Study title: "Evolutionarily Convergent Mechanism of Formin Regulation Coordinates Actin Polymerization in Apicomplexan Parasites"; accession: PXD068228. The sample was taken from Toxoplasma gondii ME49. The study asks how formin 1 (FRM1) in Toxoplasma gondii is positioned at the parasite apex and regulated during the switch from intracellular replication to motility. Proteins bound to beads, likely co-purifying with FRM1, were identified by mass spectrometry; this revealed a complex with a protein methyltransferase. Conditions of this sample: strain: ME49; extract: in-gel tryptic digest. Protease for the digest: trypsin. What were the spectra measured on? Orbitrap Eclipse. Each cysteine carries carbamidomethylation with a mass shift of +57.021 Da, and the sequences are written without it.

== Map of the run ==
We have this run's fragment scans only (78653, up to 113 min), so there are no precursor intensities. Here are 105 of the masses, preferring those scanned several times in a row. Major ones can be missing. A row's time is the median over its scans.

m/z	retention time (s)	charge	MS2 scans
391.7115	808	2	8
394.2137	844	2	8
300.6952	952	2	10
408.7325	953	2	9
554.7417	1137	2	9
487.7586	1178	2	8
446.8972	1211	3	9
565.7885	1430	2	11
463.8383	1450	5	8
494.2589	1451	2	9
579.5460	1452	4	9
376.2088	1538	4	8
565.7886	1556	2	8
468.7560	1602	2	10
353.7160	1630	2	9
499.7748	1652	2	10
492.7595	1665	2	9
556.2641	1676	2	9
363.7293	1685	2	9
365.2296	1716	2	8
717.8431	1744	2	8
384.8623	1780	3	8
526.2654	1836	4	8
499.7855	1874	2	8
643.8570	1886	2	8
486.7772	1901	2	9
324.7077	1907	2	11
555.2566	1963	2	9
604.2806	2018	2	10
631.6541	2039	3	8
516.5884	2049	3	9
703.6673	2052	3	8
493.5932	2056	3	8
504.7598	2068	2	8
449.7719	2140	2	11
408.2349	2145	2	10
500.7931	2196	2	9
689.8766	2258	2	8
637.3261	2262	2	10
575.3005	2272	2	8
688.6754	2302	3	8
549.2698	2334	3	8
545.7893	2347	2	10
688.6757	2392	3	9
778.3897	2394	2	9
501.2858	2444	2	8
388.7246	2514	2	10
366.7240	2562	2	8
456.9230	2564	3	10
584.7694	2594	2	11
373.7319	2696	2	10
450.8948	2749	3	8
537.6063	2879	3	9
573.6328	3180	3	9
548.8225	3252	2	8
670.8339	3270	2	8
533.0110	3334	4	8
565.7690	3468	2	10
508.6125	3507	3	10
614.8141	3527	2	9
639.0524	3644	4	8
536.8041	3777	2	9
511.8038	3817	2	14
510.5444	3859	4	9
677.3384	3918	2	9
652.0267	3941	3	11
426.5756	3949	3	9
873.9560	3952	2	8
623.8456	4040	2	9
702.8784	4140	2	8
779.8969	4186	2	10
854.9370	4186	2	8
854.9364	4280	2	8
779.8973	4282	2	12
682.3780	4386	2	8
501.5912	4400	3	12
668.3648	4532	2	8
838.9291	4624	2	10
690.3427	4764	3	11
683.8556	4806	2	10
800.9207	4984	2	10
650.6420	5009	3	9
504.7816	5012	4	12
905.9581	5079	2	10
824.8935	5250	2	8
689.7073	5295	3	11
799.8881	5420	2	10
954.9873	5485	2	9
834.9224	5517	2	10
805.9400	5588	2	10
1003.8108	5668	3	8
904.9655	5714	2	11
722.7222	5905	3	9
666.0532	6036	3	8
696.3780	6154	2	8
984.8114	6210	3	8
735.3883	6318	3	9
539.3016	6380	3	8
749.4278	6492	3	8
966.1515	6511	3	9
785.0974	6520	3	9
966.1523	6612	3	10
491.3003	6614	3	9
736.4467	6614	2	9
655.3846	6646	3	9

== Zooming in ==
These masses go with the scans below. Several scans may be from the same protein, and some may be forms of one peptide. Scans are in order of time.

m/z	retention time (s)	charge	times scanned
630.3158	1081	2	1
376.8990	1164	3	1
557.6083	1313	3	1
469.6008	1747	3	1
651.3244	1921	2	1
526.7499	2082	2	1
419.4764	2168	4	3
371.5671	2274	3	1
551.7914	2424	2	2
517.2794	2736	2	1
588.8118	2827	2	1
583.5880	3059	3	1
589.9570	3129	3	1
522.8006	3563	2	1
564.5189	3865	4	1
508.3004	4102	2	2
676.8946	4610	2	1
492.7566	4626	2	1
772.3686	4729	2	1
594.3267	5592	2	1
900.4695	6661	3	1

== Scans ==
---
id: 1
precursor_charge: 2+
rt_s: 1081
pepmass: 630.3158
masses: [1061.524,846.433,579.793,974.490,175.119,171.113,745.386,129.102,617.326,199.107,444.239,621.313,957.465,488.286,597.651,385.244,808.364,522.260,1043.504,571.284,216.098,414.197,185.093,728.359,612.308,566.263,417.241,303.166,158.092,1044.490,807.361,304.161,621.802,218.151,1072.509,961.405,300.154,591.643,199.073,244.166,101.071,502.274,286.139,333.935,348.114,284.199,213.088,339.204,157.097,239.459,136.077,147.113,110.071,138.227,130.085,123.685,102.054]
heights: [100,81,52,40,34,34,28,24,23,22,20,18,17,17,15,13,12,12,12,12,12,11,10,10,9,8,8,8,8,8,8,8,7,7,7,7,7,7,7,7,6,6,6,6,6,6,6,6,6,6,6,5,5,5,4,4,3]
Top candidate: TPSQTQEALER
Conf.: secure
From: Phospholipid-transporting ATPase (TGME49_224190, S8EX48)
Matched peaks:
* 1061.524 = y9
* 846.433 = y7
* 579.793 = y10++
* 974.490 = y8
* 175.119 = y1
* 171.113 = a2
* 745.386 = y6
* 617.326 = y5
* 199.107 = b2
* 621.313 = precursor-H2O++
* 957.465 = y8-NH3
* 488.286 = y4
* 522.260 = y9-H2O++
* 1043.504 = y9-H2O
* 571.284 = y10-NH3++
* 216.098 = int. SQ
* 414.197 = b4
* 185.093 = int. PS
* 728.359 = y6-NH3
* 417.241 = y3
* 158.092 = y1-NH3
* 1044.490 = y9-NH3
* 304.161 = y2
* 621.802 = precursor-NH3++
* 101.071 = Imm-Q
* 286.139 = b3
* 157.097 = int. PS-CO
* 102.054 = Imm-E

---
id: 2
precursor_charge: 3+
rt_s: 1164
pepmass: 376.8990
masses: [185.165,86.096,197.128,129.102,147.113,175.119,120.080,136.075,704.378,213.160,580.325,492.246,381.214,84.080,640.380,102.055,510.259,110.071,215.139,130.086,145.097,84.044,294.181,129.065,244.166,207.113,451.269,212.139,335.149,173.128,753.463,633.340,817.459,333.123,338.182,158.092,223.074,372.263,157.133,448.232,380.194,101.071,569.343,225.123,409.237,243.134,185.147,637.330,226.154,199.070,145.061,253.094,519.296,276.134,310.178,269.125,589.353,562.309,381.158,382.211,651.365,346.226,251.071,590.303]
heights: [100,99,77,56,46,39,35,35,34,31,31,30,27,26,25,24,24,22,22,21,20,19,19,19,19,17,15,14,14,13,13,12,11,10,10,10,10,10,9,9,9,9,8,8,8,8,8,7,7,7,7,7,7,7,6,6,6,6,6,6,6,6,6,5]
Top candidate: VIVLANM[Oxidation]KPK
Conf.: secure
From: tRNA binding domain-containing protein (TGME49_223140, S8FEB0)
Matched peaks:
* 185.165 = a2
* 86.096 = Imm-L/I
* 129.102 = y1-H2O
* 147.113 = y1
* 704.378 = y6
* 213.160 = b2
* 84.080 = Imm-K-NH3
* 640.380 = y6-CH4SO
* 130.086 = y1-NH3
* 244.166 = y2
* 753.463 = y7-CH4SO
* 633.340 = y5
* 817.459 = y7
* 333.123 = int. ANM[Oxidation]
* 372.263 = y3
* 569.343 = y5-CH4SO
* 409.237 = y7++
* 226.154 = y2-H2O
* 519.296 = y4

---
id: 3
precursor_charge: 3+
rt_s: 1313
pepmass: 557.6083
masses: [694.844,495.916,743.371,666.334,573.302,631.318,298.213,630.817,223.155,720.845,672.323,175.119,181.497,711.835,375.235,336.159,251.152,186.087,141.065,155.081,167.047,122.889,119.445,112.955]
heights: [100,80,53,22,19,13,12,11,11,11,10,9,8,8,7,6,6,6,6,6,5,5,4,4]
Top candidate: GGAPGADSSRPVEDVTR
Conf.: probable
From: tRNA binding domain-containing protein (TGME49_223140, S8FEB0)
Matched peaks:
* 694.844 = y13++
* 495.916 = y14+++
* 743.371 = y14++
* 666.334 = y12++
* 573.302 = y10++
* 631.318 = y11++ isotope
* 630.817 = y11++
* 175.119 = y1
* 375.235 = y3
* 186.087 = b3
* 155.081 = int. PG

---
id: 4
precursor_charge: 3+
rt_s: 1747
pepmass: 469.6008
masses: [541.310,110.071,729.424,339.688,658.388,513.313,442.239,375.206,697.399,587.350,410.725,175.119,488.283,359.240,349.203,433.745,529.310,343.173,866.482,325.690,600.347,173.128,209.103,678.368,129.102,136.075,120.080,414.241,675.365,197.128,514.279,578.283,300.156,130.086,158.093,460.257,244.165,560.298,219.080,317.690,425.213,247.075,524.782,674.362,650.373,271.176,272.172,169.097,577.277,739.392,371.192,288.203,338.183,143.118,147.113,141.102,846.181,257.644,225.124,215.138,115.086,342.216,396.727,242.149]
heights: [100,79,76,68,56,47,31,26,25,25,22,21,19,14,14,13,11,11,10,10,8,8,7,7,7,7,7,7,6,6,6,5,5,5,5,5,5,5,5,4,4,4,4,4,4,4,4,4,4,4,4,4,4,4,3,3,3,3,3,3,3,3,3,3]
Top candidate: RGEVVHAAVEAIR
Conf.: secure
From: Phospholipid-transporting ATPase (TGME49_224190, S8EX48)
Matched peaks:
* 541.310 = b5
* 110.071 = Imm-H
* 729.424 = y7
* 339.688 = b6++
* 658.388 = y6
* 513.313 = a5
* 442.239 = b4
* 375.206 = b7++
* 587.350 = y5
* 410.725 = b8++
* 175.119 = y1
* 488.283 = y4
* 359.240 = y3
* 433.745 = y8++
* 343.173 = b3
* 866.482 = y8
* 209.103 = int. HA
* 678.368 = b6
* 300.156 = int. AVE
* 158.093 = y1-NH3
* 460.257 = b9++
* 560.298 = b11++
* 425.213 = b4-NH3
* 524.782 = b10++
* 650.373 = a6
* 271.176 = y2-NH3
* 371.192 = int. AAVE
* 288.203 = y2
* 342.216 = y3-NH3
Probably mixed in: GALPASAPVR/2 at m/z 469.77, with b3 242.149, y5 529.310, y6 600.347, y7 697.399

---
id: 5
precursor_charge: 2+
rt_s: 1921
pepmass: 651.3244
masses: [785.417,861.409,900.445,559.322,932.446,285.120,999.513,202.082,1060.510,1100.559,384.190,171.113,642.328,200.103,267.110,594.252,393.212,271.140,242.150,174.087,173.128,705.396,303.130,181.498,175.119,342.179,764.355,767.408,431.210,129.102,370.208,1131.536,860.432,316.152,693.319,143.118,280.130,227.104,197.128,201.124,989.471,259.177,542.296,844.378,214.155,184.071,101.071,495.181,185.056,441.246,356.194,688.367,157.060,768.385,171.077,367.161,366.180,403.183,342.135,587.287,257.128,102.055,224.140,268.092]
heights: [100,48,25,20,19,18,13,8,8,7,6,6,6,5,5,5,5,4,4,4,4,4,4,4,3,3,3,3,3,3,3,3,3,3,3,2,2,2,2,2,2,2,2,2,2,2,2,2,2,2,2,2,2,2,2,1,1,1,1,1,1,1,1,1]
Top candidate: VAAQAPAVVCCR
Conf.: secure
From: Phospholipid-transporting ATPase (TGME49_224190, S8EX48)
Matched peaks:
* 861.409 = y7
* 932.446 = y8
* 1060.510 = y9
* 171.113 = b2
* 642.328 = precursor-H2O++
* 594.252 = y4
* 271.140 = int. AAQ
* 242.150 = b3
* 175.119 = y1
* 342.179 = int. AAQA
* 764.355 = y6
* 431.210 = y7++
* 370.208 = b4
* 1131.536 = y10
* 693.319 = y5
* 143.118 = a2
* 844.378 = y7-NH3
* 214.155 = a3
* 101.071 = Imm-Q
* 495.181 = y3
* 441.246 = b5
* 224.140 = b3-H2O

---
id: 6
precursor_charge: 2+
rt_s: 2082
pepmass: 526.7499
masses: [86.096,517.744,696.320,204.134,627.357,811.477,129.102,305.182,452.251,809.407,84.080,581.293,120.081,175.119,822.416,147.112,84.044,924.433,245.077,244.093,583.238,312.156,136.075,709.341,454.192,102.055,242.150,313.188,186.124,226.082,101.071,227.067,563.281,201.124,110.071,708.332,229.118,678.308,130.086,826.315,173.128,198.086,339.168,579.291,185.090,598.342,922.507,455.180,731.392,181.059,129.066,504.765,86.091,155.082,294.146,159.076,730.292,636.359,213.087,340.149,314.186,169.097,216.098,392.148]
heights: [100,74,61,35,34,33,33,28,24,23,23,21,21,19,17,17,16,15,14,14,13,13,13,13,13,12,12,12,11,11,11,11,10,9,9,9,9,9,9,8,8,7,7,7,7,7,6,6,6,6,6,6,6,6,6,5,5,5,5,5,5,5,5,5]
Top candidate: QDIDEFTGK
Conf.: secure
From: Phospholipid-transporting ATPase (TGME49_224190, S8EX48)
Matched peaks:
* 86.096 = Imm-L/I
* 517.744 = precursor-H2O++
* 696.320 = y6
* 204.134 = y2
* 129.102 = y1-H2O
* 305.182 = y3
* 452.251 = y4
* 809.407 = y7
* 84.080 = Imm-K-NH3
* 581.293 = y5
* 120.081 = Imm-F
* 147.112 = y1
* 84.044 = Imm-E-H2O
* 924.433 = y8
* 245.077 = int. DE
* 244.093 = b2
* 583.238 = b5-H2O
* 454.192 = b4-H2O
* 102.055 = Imm-E
* 186.124 = y2-H2O
* 226.082 = b2-H2O
* 101.071 = a1
* 227.067 = b2-NH3
* 563.281 = y5-H2O
* 201.124 = int. DI-CO
* 229.118 = int. DI
* 678.308 = y6-H2O
* 130.086 = y1-NH3
* 339.168 = b3-H2O
* 455.180 = b4-NH3
* 159.076 = int. TG
* 340.149 = b3-NH3
* 216.098 = a2
* 392.148 = int. DEF

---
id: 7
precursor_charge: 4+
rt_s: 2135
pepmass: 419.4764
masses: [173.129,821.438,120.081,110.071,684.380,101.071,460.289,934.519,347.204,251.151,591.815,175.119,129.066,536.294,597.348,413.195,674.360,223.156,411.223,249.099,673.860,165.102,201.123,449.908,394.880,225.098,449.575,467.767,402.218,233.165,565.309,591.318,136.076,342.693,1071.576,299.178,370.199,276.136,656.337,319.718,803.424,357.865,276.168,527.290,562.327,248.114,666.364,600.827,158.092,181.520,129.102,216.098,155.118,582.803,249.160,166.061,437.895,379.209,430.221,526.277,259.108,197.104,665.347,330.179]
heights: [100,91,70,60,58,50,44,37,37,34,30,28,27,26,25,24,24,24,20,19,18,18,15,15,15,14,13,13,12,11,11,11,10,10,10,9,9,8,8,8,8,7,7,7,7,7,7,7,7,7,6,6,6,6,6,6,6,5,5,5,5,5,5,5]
Top candidate: GASLFQHLHSHLATR
Conf.: secure
From: tRNA binding domain-containing protein (TGME49_223140, S8FEB0)
Matched peaks:
* 173.129 = int. SL-CO
* 821.438 = y7
* 120.081 = Imm-F
* 110.071 = Imm-H
* 684.380 = y6
* 101.071 = a2
* 460.289 = y4
* 934.519 = y8
* 347.204 = y3
* 251.151 = int. HL
* 591.815 = y10-NH3++
* 175.119 = y1
* 129.066 = b2
* 536.294 = y9++
* 597.348 = y5
* 413.195 = int. FQH
* 674.360 = y11++ isotope
* 223.156 = int. HL-CO
* 411.223 = y7++
* 673.860 = y11++
* 165.102 = y3-H2O++
* 201.123 = int. SL
* 449.908 = y11+++ isotope
* 225.098 = int. HS
* 449.575 = y11+++
* 467.767 = y8++
* 402.218 = y7-H2O++
* 591.318 = y10-H2O++
* 342.693 = y6++
* 1071.576 = y9
* 299.178 = y5++
* 276.136 = int. FQ
* 656.337 = b12-NH3++
* 803.424 = y7-H2O
* 357.865 = y9+++
* 276.168 = y2
* 527.290 = y9-H2O++
* 666.364 = y6-H2O
* 158.092 = y1-NH3
* 216.098 = b3
* 379.209 = int. QHL
* 526.277 = int. LFQH
* 197.104 = int. HS-CO
* 665.347 = y11-NH3++
* 330.179 = y3-NH3

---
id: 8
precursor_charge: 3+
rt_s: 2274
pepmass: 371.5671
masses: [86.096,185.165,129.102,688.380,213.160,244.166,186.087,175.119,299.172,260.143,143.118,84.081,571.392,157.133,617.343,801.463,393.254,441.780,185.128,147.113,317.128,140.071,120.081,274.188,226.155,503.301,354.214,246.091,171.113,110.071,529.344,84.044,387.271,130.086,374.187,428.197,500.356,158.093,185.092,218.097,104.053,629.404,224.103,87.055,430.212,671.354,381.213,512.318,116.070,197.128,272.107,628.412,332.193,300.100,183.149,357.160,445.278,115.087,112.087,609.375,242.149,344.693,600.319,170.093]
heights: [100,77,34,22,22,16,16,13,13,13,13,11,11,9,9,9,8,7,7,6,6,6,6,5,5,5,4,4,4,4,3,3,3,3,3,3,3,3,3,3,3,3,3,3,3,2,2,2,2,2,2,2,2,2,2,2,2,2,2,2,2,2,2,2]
Relative to scan 2, this peptide measures about 16.00 Da lighter. Recurring here: that scan's b2, y1 and y2. Moved by the same mass: that scan's y4 to 503.301, y5 to 617.343, y6 to 688.380, y7 to 801.463.
Top candidate: VIVLANMKPK
Conf.: secure
From: tRNA binding domain-containing protein (TGME49_223140, S8FEB0)
Matched peaks:
* 86.096 = Imm-L/I
* 185.165 = a2
* 129.102 = y1-H2O
* 688.380 = y6
* 213.160 = b2
* 244.166 = y2
* 186.087 = int. AN
* 299.172 = int. LAN
* 260.143 = int. MK
* 84.081 = Imm-K-NH3
* 157.133 = int. LA-CO
* 617.343 = y5
* 801.463 = y7
* 185.128 = int. LA
* 147.113 = y1
* 317.128 = int. ANM
* 226.155 = y2-H2O
* 503.301 = y4
* 246.091 = int. NM
* 130.086 = y1-NH3
* 374.187 = int. NMK
* 158.093 = int. AN-CO
* 218.097 = int. NM-CO
* 104.053 = Imm-M
* 87.055 = Imm-N
* 430.212 = int. LANM
* 671.354 = y6-NH3
* 344.693 = y6++
* 600.319 = y5-NH3

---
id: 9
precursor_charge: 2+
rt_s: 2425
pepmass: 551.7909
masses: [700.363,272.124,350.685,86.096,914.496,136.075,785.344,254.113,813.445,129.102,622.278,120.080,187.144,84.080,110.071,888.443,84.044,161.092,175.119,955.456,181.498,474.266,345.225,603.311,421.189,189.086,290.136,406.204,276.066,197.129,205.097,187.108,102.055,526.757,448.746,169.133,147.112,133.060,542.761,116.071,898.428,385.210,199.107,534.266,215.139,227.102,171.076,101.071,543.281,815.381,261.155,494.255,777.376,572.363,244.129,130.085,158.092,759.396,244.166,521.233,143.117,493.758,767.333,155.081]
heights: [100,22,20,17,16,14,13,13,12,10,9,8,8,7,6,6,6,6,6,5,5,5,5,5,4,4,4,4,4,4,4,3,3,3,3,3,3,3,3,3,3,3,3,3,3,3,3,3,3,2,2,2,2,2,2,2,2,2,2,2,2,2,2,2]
Top candidate: TSTLPEELGR
Conf.: secure
From: Phospholipid-transporting ATPase (TGME49_224190, S8EX48)
Matched peaks:
* 700.363 = y6
* 272.124 = b3-H2O
* 350.685 = y6++
* 86.096 = Imm-L/I
* 914.496 = y8
* 813.445 = y7
* 187.144 = int. TL-CO
* 84.044 = Imm-E-H2O
* 161.092 = a2
* 175.119 = y1
* 474.266 = y4
* 345.225 = y3
* 603.311 = y5
* 189.086 = b2
* 290.136 = b3
* 197.129 = int. TL-H2O
* 102.055 = Imm-E
* 448.746 = y8-H2O++
* 385.210 = b4-H2O
* 199.107 = int. PE-CO
* 215.139 = int. TL
* 227.102 = int. PE
* 171.076 = b2-H2O
* 543.281 = precursor-NH3++
* 158.092 = y1-NH3

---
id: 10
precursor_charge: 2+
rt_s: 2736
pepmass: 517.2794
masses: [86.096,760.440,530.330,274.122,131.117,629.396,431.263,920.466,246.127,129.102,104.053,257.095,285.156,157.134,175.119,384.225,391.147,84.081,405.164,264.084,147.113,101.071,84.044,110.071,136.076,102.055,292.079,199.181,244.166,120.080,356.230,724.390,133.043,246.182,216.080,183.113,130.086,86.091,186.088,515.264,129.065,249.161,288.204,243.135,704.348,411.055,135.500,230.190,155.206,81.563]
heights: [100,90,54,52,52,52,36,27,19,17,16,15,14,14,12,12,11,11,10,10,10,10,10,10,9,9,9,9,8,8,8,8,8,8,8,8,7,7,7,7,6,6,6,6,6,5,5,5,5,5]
Top candidate: LCMVVGQVK
Conf.: secure
From: tRNA binding domain-containing protein (TGME49_223140, S8FEB0)
Matched peaks:
* 86.096 = Imm-L/I
* 760.440 = y7
* 530.330 = y5
* 274.122 = b2
* 629.396 = y6
* 431.263 = y4
* 920.466 = y8
* 246.127 = a2
* 129.102 = y1-H2O
* 104.053 = Imm-M
* 285.156 = int. VGQ
* 384.225 = int. VVGQ
* 391.147 = int. CMV
* 84.081 = Imm-K-NH3
* 405.164 = b3
* 264.084 = int. CM-CO
* 147.113 = y1
* 101.071 = Imm-Q
* 84.044 = Imm-Q-NH3
* 292.079 = int. CM
* 356.230 = y3-H2O
* 133.043 = Imm-C(cam)
* 246.182 = y2
* 130.086 = y1-NH3
* 186.088 = int. GQ

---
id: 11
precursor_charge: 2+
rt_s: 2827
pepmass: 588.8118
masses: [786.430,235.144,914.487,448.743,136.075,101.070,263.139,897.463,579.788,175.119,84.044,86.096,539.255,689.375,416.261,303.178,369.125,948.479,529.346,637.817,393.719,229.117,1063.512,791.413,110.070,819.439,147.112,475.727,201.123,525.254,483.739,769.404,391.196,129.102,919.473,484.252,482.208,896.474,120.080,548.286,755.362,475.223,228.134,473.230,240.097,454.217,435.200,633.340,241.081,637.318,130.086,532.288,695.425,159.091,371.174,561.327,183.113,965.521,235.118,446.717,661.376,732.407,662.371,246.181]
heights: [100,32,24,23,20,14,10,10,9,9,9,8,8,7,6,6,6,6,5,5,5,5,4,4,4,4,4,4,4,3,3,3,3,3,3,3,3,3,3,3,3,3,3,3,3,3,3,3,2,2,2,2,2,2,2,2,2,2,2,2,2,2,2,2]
Top candidate: YVQPCLLQR
Conf.: secure
From: tRNA binding domain-containing protein (TGME49_223140, S8FEB0)
Matched peaks:
* 786.430 = y6
* 235.144 = a2
* 914.487 = y7
* 136.075 = Imm-Y
* 101.070 = Imm-Q
* 263.139 = b2
* 897.463 = y7-NH3
* 175.119 = y1
* 84.044 = Imm-Q-NH3
* 86.096 = Imm-L/I
* 689.375 = y5
* 416.261 = y3
* 303.178 = y2
* 529.346 = y4
* 393.719 = y6++
* 769.404 = y6-NH3
* 391.196 = b3
* 228.134 = int. VQ
* 371.174 = int. PCL
Probably mixed in: LDESVNQMIK/2 at m/z 588.80, with y1 147.112, b2 229.117, y5 633.340, y6 732.407, y7 819.439, y8 948.479, y9 1063.512

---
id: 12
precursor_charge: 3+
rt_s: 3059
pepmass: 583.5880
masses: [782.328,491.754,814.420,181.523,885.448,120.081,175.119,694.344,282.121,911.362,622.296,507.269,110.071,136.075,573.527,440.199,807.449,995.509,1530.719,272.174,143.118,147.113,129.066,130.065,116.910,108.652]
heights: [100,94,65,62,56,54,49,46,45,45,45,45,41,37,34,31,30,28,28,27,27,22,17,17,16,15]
Top candidate: GSHWLQEECDNFAR
Conf.: probable
From: Phospholipid-transporting ATPase (TGME49_224190, S8EX48)
Matched peaks:
* 782.328 = y6
* 120.081 = Imm-F
* 175.119 = y1
* 282.121 = b3
* 911.362 = y7
* 622.296 = y5
* 507.269 = y4
* 110.071 = Imm-H

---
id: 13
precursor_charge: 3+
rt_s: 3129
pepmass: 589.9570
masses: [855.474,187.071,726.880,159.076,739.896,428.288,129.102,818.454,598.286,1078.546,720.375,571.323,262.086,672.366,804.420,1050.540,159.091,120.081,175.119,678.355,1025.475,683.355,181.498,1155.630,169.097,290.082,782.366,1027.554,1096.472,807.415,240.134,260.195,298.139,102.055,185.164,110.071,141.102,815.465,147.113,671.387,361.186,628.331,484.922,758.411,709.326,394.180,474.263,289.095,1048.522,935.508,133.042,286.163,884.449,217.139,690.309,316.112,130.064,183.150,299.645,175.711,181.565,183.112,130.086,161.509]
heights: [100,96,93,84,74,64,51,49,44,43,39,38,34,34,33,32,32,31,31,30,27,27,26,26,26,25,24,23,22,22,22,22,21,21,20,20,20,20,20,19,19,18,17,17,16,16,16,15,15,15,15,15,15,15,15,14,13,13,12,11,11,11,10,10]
Top candidate: CELMRPPPDTPIGER
Conf.: secure
From: tRNA binding domain-containing protein (TGME49_223140, S8FEB0)
Matched peaks:
* 739.896 = y13++
* 1078.546 = y10
* 571.323 = y5
* 262.086 = a2
* 672.366 = y6
* 804.420 = y14++
* 175.119 = y1
* 683.355 = y12++
* 290.082 = b2
* 1096.472 = b9
* 102.055 = Imm-E
* 361.186 = y3
* 394.180 = b6++
* 474.263 = y4
* 133.042 = a1
* 286.163 = y5++
* 884.449 = y8
* 690.309 = b5
Probably mixed in: DAEPAEKGDPSGWPALK/3 at m/z 589.96, with y1 147.113, b2 187.071, y2 260.195, b3 316.112, y4 428.288, y6 671.387, y8 855.474

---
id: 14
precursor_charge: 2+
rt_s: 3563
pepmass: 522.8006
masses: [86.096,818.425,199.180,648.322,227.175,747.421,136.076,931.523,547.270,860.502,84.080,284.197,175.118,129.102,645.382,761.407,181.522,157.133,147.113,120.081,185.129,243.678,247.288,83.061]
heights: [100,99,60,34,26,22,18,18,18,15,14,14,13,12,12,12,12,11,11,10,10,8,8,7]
Top candidate: LLGLTGVEDK
Conf.: secure
From: Phospholipid-transporting ATPase (TGME49_224190, S8EX48)
Matched peaks:
* 86.096 = Imm-L/I
* 818.425 = y8
* 199.180 = a2
* 648.322 = y6
* 227.175 = b2
* 931.523 = y9
* 547.270 = y5
* 84.080 = Imm-K-NH3
* 284.197 = b3
* 129.102 = y1-H2O
* 761.407 = y7
* 147.113 = y1

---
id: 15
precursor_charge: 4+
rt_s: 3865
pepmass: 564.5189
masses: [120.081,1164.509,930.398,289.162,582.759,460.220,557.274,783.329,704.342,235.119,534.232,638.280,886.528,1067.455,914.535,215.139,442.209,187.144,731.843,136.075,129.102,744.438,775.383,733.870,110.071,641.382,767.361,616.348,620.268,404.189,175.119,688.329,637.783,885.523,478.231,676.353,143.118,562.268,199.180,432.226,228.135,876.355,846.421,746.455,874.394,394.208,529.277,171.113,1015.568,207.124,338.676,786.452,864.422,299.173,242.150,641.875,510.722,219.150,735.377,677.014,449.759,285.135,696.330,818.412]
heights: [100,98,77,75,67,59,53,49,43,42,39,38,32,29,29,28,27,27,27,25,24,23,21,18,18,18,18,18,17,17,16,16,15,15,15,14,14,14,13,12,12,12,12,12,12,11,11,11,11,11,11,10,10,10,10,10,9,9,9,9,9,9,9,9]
Top candidate: EGKYPFAAVQPHFYTDDNR
Conf.: secure
From: tRNA binding domain-containing protein (TGME49_223140, S8FEB0)
Matched peaks:
* 120.081 = Imm-F
* 1164.509 = y9
* 930.398 = y7
* 289.162 = y2
* 582.759 = y9++
* 460.220 = b4-H2O
* 557.274 = b5-H2O
* 783.329 = y6
* 704.342 = b6-H2O
* 235.119 = int. PH
* 534.232 = y8++
* 638.280 = y10-NH3++
* 1067.455 = y8
* 731.843 = y12++
* 136.075 = Imm-Y
* 775.383 = b7-H2O
* 110.071 = Imm-H
* 767.361 = y13++
* 620.268 = y5
* 404.189 = y3
* 175.119 = y1
* 637.783 = y10-H2O++
* 478.231 = b4
* 143.118 = int. AV-CO
* 228.135 = int. VQ
* 846.421 = b8-H2O
* 171.113 = int. AV
* 207.124 = int. PH-CO
* 864.422 = b8
* 299.173 = int. AVQ
* 242.150 = int. AAV
* 285.135 = int. HF
* 696.330 = y11++
* 818.412 = b14++

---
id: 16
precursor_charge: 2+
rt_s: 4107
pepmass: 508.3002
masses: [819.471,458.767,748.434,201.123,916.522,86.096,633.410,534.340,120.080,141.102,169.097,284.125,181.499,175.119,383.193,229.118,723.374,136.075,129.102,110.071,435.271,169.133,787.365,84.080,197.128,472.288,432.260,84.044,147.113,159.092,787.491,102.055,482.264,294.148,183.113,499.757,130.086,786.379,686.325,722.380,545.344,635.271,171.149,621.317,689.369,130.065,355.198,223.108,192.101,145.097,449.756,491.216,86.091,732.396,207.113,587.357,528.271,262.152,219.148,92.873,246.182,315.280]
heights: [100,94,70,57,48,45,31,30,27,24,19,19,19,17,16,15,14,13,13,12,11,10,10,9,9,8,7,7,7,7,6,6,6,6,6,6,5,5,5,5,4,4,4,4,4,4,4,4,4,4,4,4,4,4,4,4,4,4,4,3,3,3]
Top candidate: VPADVVFLR
Conf.: secure
From: Phospholipid-transporting ATPase (TGME49_224190, S8EX48)
Matched peaks:
* 819.471 = y7
* 458.767 = y8++
* 748.434 = y6
* 916.522 = y8
* 86.096 = Imm-L/I
* 633.410 = y5
* 534.340 = y4
* 120.080 = Imm-F
* 141.102 = int. PA-CO
* 169.097 = int. PA
* 284.125 = int. PAD
* 175.119 = y1
* 383.193 = b4
* 435.271 = y3
* 169.133 = a2
* 197.128 = b2
* 482.264 = b5
* 355.198 = a4
* 449.756 = y8-H2O++

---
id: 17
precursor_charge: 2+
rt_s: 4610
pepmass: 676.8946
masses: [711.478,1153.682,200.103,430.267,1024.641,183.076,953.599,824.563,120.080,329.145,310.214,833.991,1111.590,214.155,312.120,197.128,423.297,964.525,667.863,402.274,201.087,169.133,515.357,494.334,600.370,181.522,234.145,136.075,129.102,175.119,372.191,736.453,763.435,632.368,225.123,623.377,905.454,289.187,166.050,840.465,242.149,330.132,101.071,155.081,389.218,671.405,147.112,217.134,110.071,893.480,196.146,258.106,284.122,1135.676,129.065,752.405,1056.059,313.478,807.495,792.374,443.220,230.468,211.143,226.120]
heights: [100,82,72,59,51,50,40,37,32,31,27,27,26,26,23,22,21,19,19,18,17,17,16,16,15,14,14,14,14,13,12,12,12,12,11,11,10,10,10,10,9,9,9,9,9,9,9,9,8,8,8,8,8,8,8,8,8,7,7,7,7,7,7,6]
Top candidate: AQEAELPVLLAAK
Conf.: secure
From: tRNA binding domain-containing protein (TGME49_223140, S8FEB0)
Matched peaks:
* 711.478 = y7
* 1153.682 = y11
* 200.103 = b2
* 1024.641 = y10
* 183.076 = b2-NH3
* 953.599 = y9
* 824.563 = y8
* 329.145 = b3
* 310.214 = int. LPV
* 312.120 = b3-NH3
* 197.128 = int. PV
* 423.297 = int. LPVL
* 402.274 = y4
* 201.087 = int. EA
* 169.133 = int. PV-CO
* 515.357 = y5
* 494.334 = int. PVLLA
* 129.102 = y1-H2O
* 632.368 = y12-H2O++
* 289.187 = y3
* 330.132 = int. EAE
* 101.071 = Imm-Q
* 147.112 = y1
* 258.106 = int. QE
* 1135.676 = y11-H2O
* 211.143 = int. LP

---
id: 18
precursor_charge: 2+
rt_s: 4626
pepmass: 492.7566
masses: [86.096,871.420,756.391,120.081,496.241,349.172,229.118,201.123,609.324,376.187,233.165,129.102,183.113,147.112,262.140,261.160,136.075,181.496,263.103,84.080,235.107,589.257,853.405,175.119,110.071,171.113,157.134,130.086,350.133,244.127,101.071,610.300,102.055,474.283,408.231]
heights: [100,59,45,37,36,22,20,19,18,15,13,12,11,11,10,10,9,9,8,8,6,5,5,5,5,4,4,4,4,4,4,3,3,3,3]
Top candidate: IDFLFSDK
Conf.: secure
From: Phospholipid-transporting ATPase (TGME49_224190, S8EX48)
Matched peaks:
* 86.096 = Imm-L/I
* 871.420 = y7
* 756.391 = y6
* 120.081 = Imm-F
* 496.241 = y4
* 349.172 = y3
* 229.118 = b2
* 201.123 = a2
* 609.324 = y5
* 376.187 = b3
* 233.165 = int. FL-CO
* 129.102 = y1-H2O
* 147.112 = y1
* 262.140 = y2
* 261.160 = int. FL
* 263.103 = int. DF
* 84.080 = Imm-K-NH3
* 235.107 = int. FS
* 853.405 = y7-H2O
* 130.086 = y1-NH3
* 350.133 = int. FSD
* 244.127 = y2-H2O
* 408.231 = int. FLF

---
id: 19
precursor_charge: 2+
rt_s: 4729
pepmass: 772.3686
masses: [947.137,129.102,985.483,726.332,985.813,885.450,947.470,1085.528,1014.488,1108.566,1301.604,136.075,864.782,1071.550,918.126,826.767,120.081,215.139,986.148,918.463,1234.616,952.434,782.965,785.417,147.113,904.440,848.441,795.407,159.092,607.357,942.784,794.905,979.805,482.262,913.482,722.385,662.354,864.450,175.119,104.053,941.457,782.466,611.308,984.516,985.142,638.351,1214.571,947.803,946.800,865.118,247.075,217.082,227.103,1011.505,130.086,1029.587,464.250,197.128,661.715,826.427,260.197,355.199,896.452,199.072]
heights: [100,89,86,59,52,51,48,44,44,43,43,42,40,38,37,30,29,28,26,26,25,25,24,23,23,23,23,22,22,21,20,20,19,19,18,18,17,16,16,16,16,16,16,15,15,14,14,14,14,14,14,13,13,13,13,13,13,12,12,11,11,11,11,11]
Top candidate: ELSEAEYDLFATR
Conf.: secure
From: Phospholipid-transporting ATPase (TGME49_224190, S8EX48)
Matched peaks:
* 885.450 = y7
* 1085.528 = y9
* 1014.488 = y8
* 1301.604 = y11
* 136.075 = Imm-Y
* 120.081 = Imm-F
* 215.139 = a2
* 607.357 = y5
* 722.385 = y6
* 175.119 = y1
* 1214.571 = y10

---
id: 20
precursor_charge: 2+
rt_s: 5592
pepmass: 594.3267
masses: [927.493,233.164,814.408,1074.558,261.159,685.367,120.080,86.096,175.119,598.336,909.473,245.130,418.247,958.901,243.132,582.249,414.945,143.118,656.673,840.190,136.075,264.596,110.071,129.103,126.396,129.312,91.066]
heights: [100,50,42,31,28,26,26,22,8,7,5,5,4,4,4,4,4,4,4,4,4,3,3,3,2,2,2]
Top candidate: IFLESYFLR
Conf.: secure
From: Phospholipid-transporting ATPase (TGME49_224190, S8EX48)
Matched peaks:
* 927.493 = y7
* 233.164 = a2
* 814.408 = y6
* 1074.558 = y8
* 261.159 = b2
* 685.367 = y5
* 120.080 = Imm-F
* 86.096 = Imm-L/I
* 175.119 = y1
* 598.336 = y4
* 909.473 = y7-H2O
* 418.247 = y3-NH3
* 243.132 = int. LE
* 136.075 = Imm-Y

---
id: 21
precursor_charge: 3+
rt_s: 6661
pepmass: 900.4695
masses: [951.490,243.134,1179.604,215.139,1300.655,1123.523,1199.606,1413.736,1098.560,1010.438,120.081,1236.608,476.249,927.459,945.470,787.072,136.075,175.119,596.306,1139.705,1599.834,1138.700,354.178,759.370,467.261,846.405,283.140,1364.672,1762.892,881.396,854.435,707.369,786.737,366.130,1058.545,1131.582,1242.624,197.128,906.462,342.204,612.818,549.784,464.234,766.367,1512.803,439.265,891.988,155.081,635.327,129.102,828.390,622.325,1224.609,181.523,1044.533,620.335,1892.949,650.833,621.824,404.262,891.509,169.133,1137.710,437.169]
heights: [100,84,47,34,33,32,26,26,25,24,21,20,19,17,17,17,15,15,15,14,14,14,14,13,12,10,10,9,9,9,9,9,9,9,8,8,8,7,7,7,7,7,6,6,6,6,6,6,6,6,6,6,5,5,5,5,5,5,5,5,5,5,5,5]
Top candidate: LEVPGGAALEYSVLTTFPFSSETKR
Conf.: secure
From: Phospholipid-transporting ATPase (TGME49_224190, S8EX48)
Matched peaks:
* 951.490 = y8
* 243.134 = b2
* 1179.604 = y22++
* 215.139 = a2
* 1300.655 = y11
* 1199.606 = y10
* 1413.736 = y12
* 1098.560 = y9
* 120.081 = Imm-F
* 476.249 = y8++
* 787.072 = y22+++ isotope
* 136.075 = Imm-Y
* 175.119 = y1
* 1599.834 = y14
* 354.178 = int. PGGAA
* 467.261 = int. PGGAAL
* 283.140 = int. PGGA
* 1762.892 = y15
* 854.435 = y7
* 707.369 = y6
* 786.737 = y22+++
* 197.128 = int. VP
* 342.204 = b3
* 549.784 = y9++
* 1512.803 = y13
* 155.081 = int. PG
* 620.335 = y5
* 650.833 = y11++
* 404.262 = y3
* 169.133 = int. VP-CO

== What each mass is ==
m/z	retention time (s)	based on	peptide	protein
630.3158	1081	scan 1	TPSQTQEALER	Phospholipid-transporting ATPase (S8EX48)
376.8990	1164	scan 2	VIVLANM[Oxidation]KPK	tRNA binding domain-containing protein (S8FEB0)
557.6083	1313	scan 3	GGAPGADSSRPVEDVTR	tRNA binding domain-containing protein (S8FEB0)
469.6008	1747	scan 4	RGEVVHAAVEAIR	Phospholipid-transporting ATPase (S8EX48)
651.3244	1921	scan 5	VAAQAPAVVCCR	Phospholipid-transporting ATPase (S8EX48)
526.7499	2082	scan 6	QDIDEFTGK	Phospholipid-transporting ATPase (S8EX48)
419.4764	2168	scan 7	GASLFQHLHSHLATR	tRNA binding domain-containing protein (S8FEB0)
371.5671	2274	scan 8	VIVLANMKPK	tRNA binding domain-containing protein (S8FEB0)
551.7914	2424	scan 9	TSTLPEELGR	Phospholipid-transporting ATPase (S8EX48)
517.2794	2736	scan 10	LCMVVGQVK	tRNA binding domain-containing protein (S8FEB0)
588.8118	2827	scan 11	YVQPCLLQR	tRNA binding domain-containing protein (S8FEB0)
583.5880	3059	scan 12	GSHWLQEECDNFAR	Phospholipid-transporting ATPase (S8EX48)
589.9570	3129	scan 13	CELMRPPPDTPIGER	tRNA binding domain-containing protein (S8FEB0)
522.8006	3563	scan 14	LLGLTGVEDK	Phospholipid-transporting ATPase (S8EX48)
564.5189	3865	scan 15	EGKYPFAAVQPHFYTDDNR	tRNA binding domain-containing protein (S8FEB0)
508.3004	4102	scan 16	VPADVVFLR	Phospholipid-transporting ATPase (S8EX48)
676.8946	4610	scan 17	AQEAELPVLLAAK	tRNA binding domain-containing protein (S8FEB0)
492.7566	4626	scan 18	IDFLFSDK	Phospholipid-transporting ATPase (S8EX48)
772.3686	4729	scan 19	ELSEAEYDLFATR	Phospholipid-transporting ATPase (S8EX48)
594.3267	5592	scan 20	IFLESYFLR	Phospholipid-transporting ATPase (S8EX48)
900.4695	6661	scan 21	LEVPGGAALEYSVLTTFPFSSETKR	Phospholipid-transporting ATPase (S8EX48)

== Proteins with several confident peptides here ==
- Scans 1, 4, 5, 6, 9, 12, 14, 16, 18, 19, 20 and 21: 12 peptides of Phospholipid-transporting ATPase (TGME49_224190, S8EX48). These scans cover residues 308-316, 369-377, 575-592, 623-631, 666-678, 729-753, 785-798, 810-822, 850-859, 915-925 and 956-967 of its 1256 residues.
- Scans 2, 3, 7, 8, 10, 11, 13, 15 and 17: 8 peptides of tRNA binding domain-containing protein (TGME49_223140, S8FEB0). These scans cover residues 20-28, 49-61, 131-145, 295-320, 364-373, 395-409 and 427-445 of its 472 residues.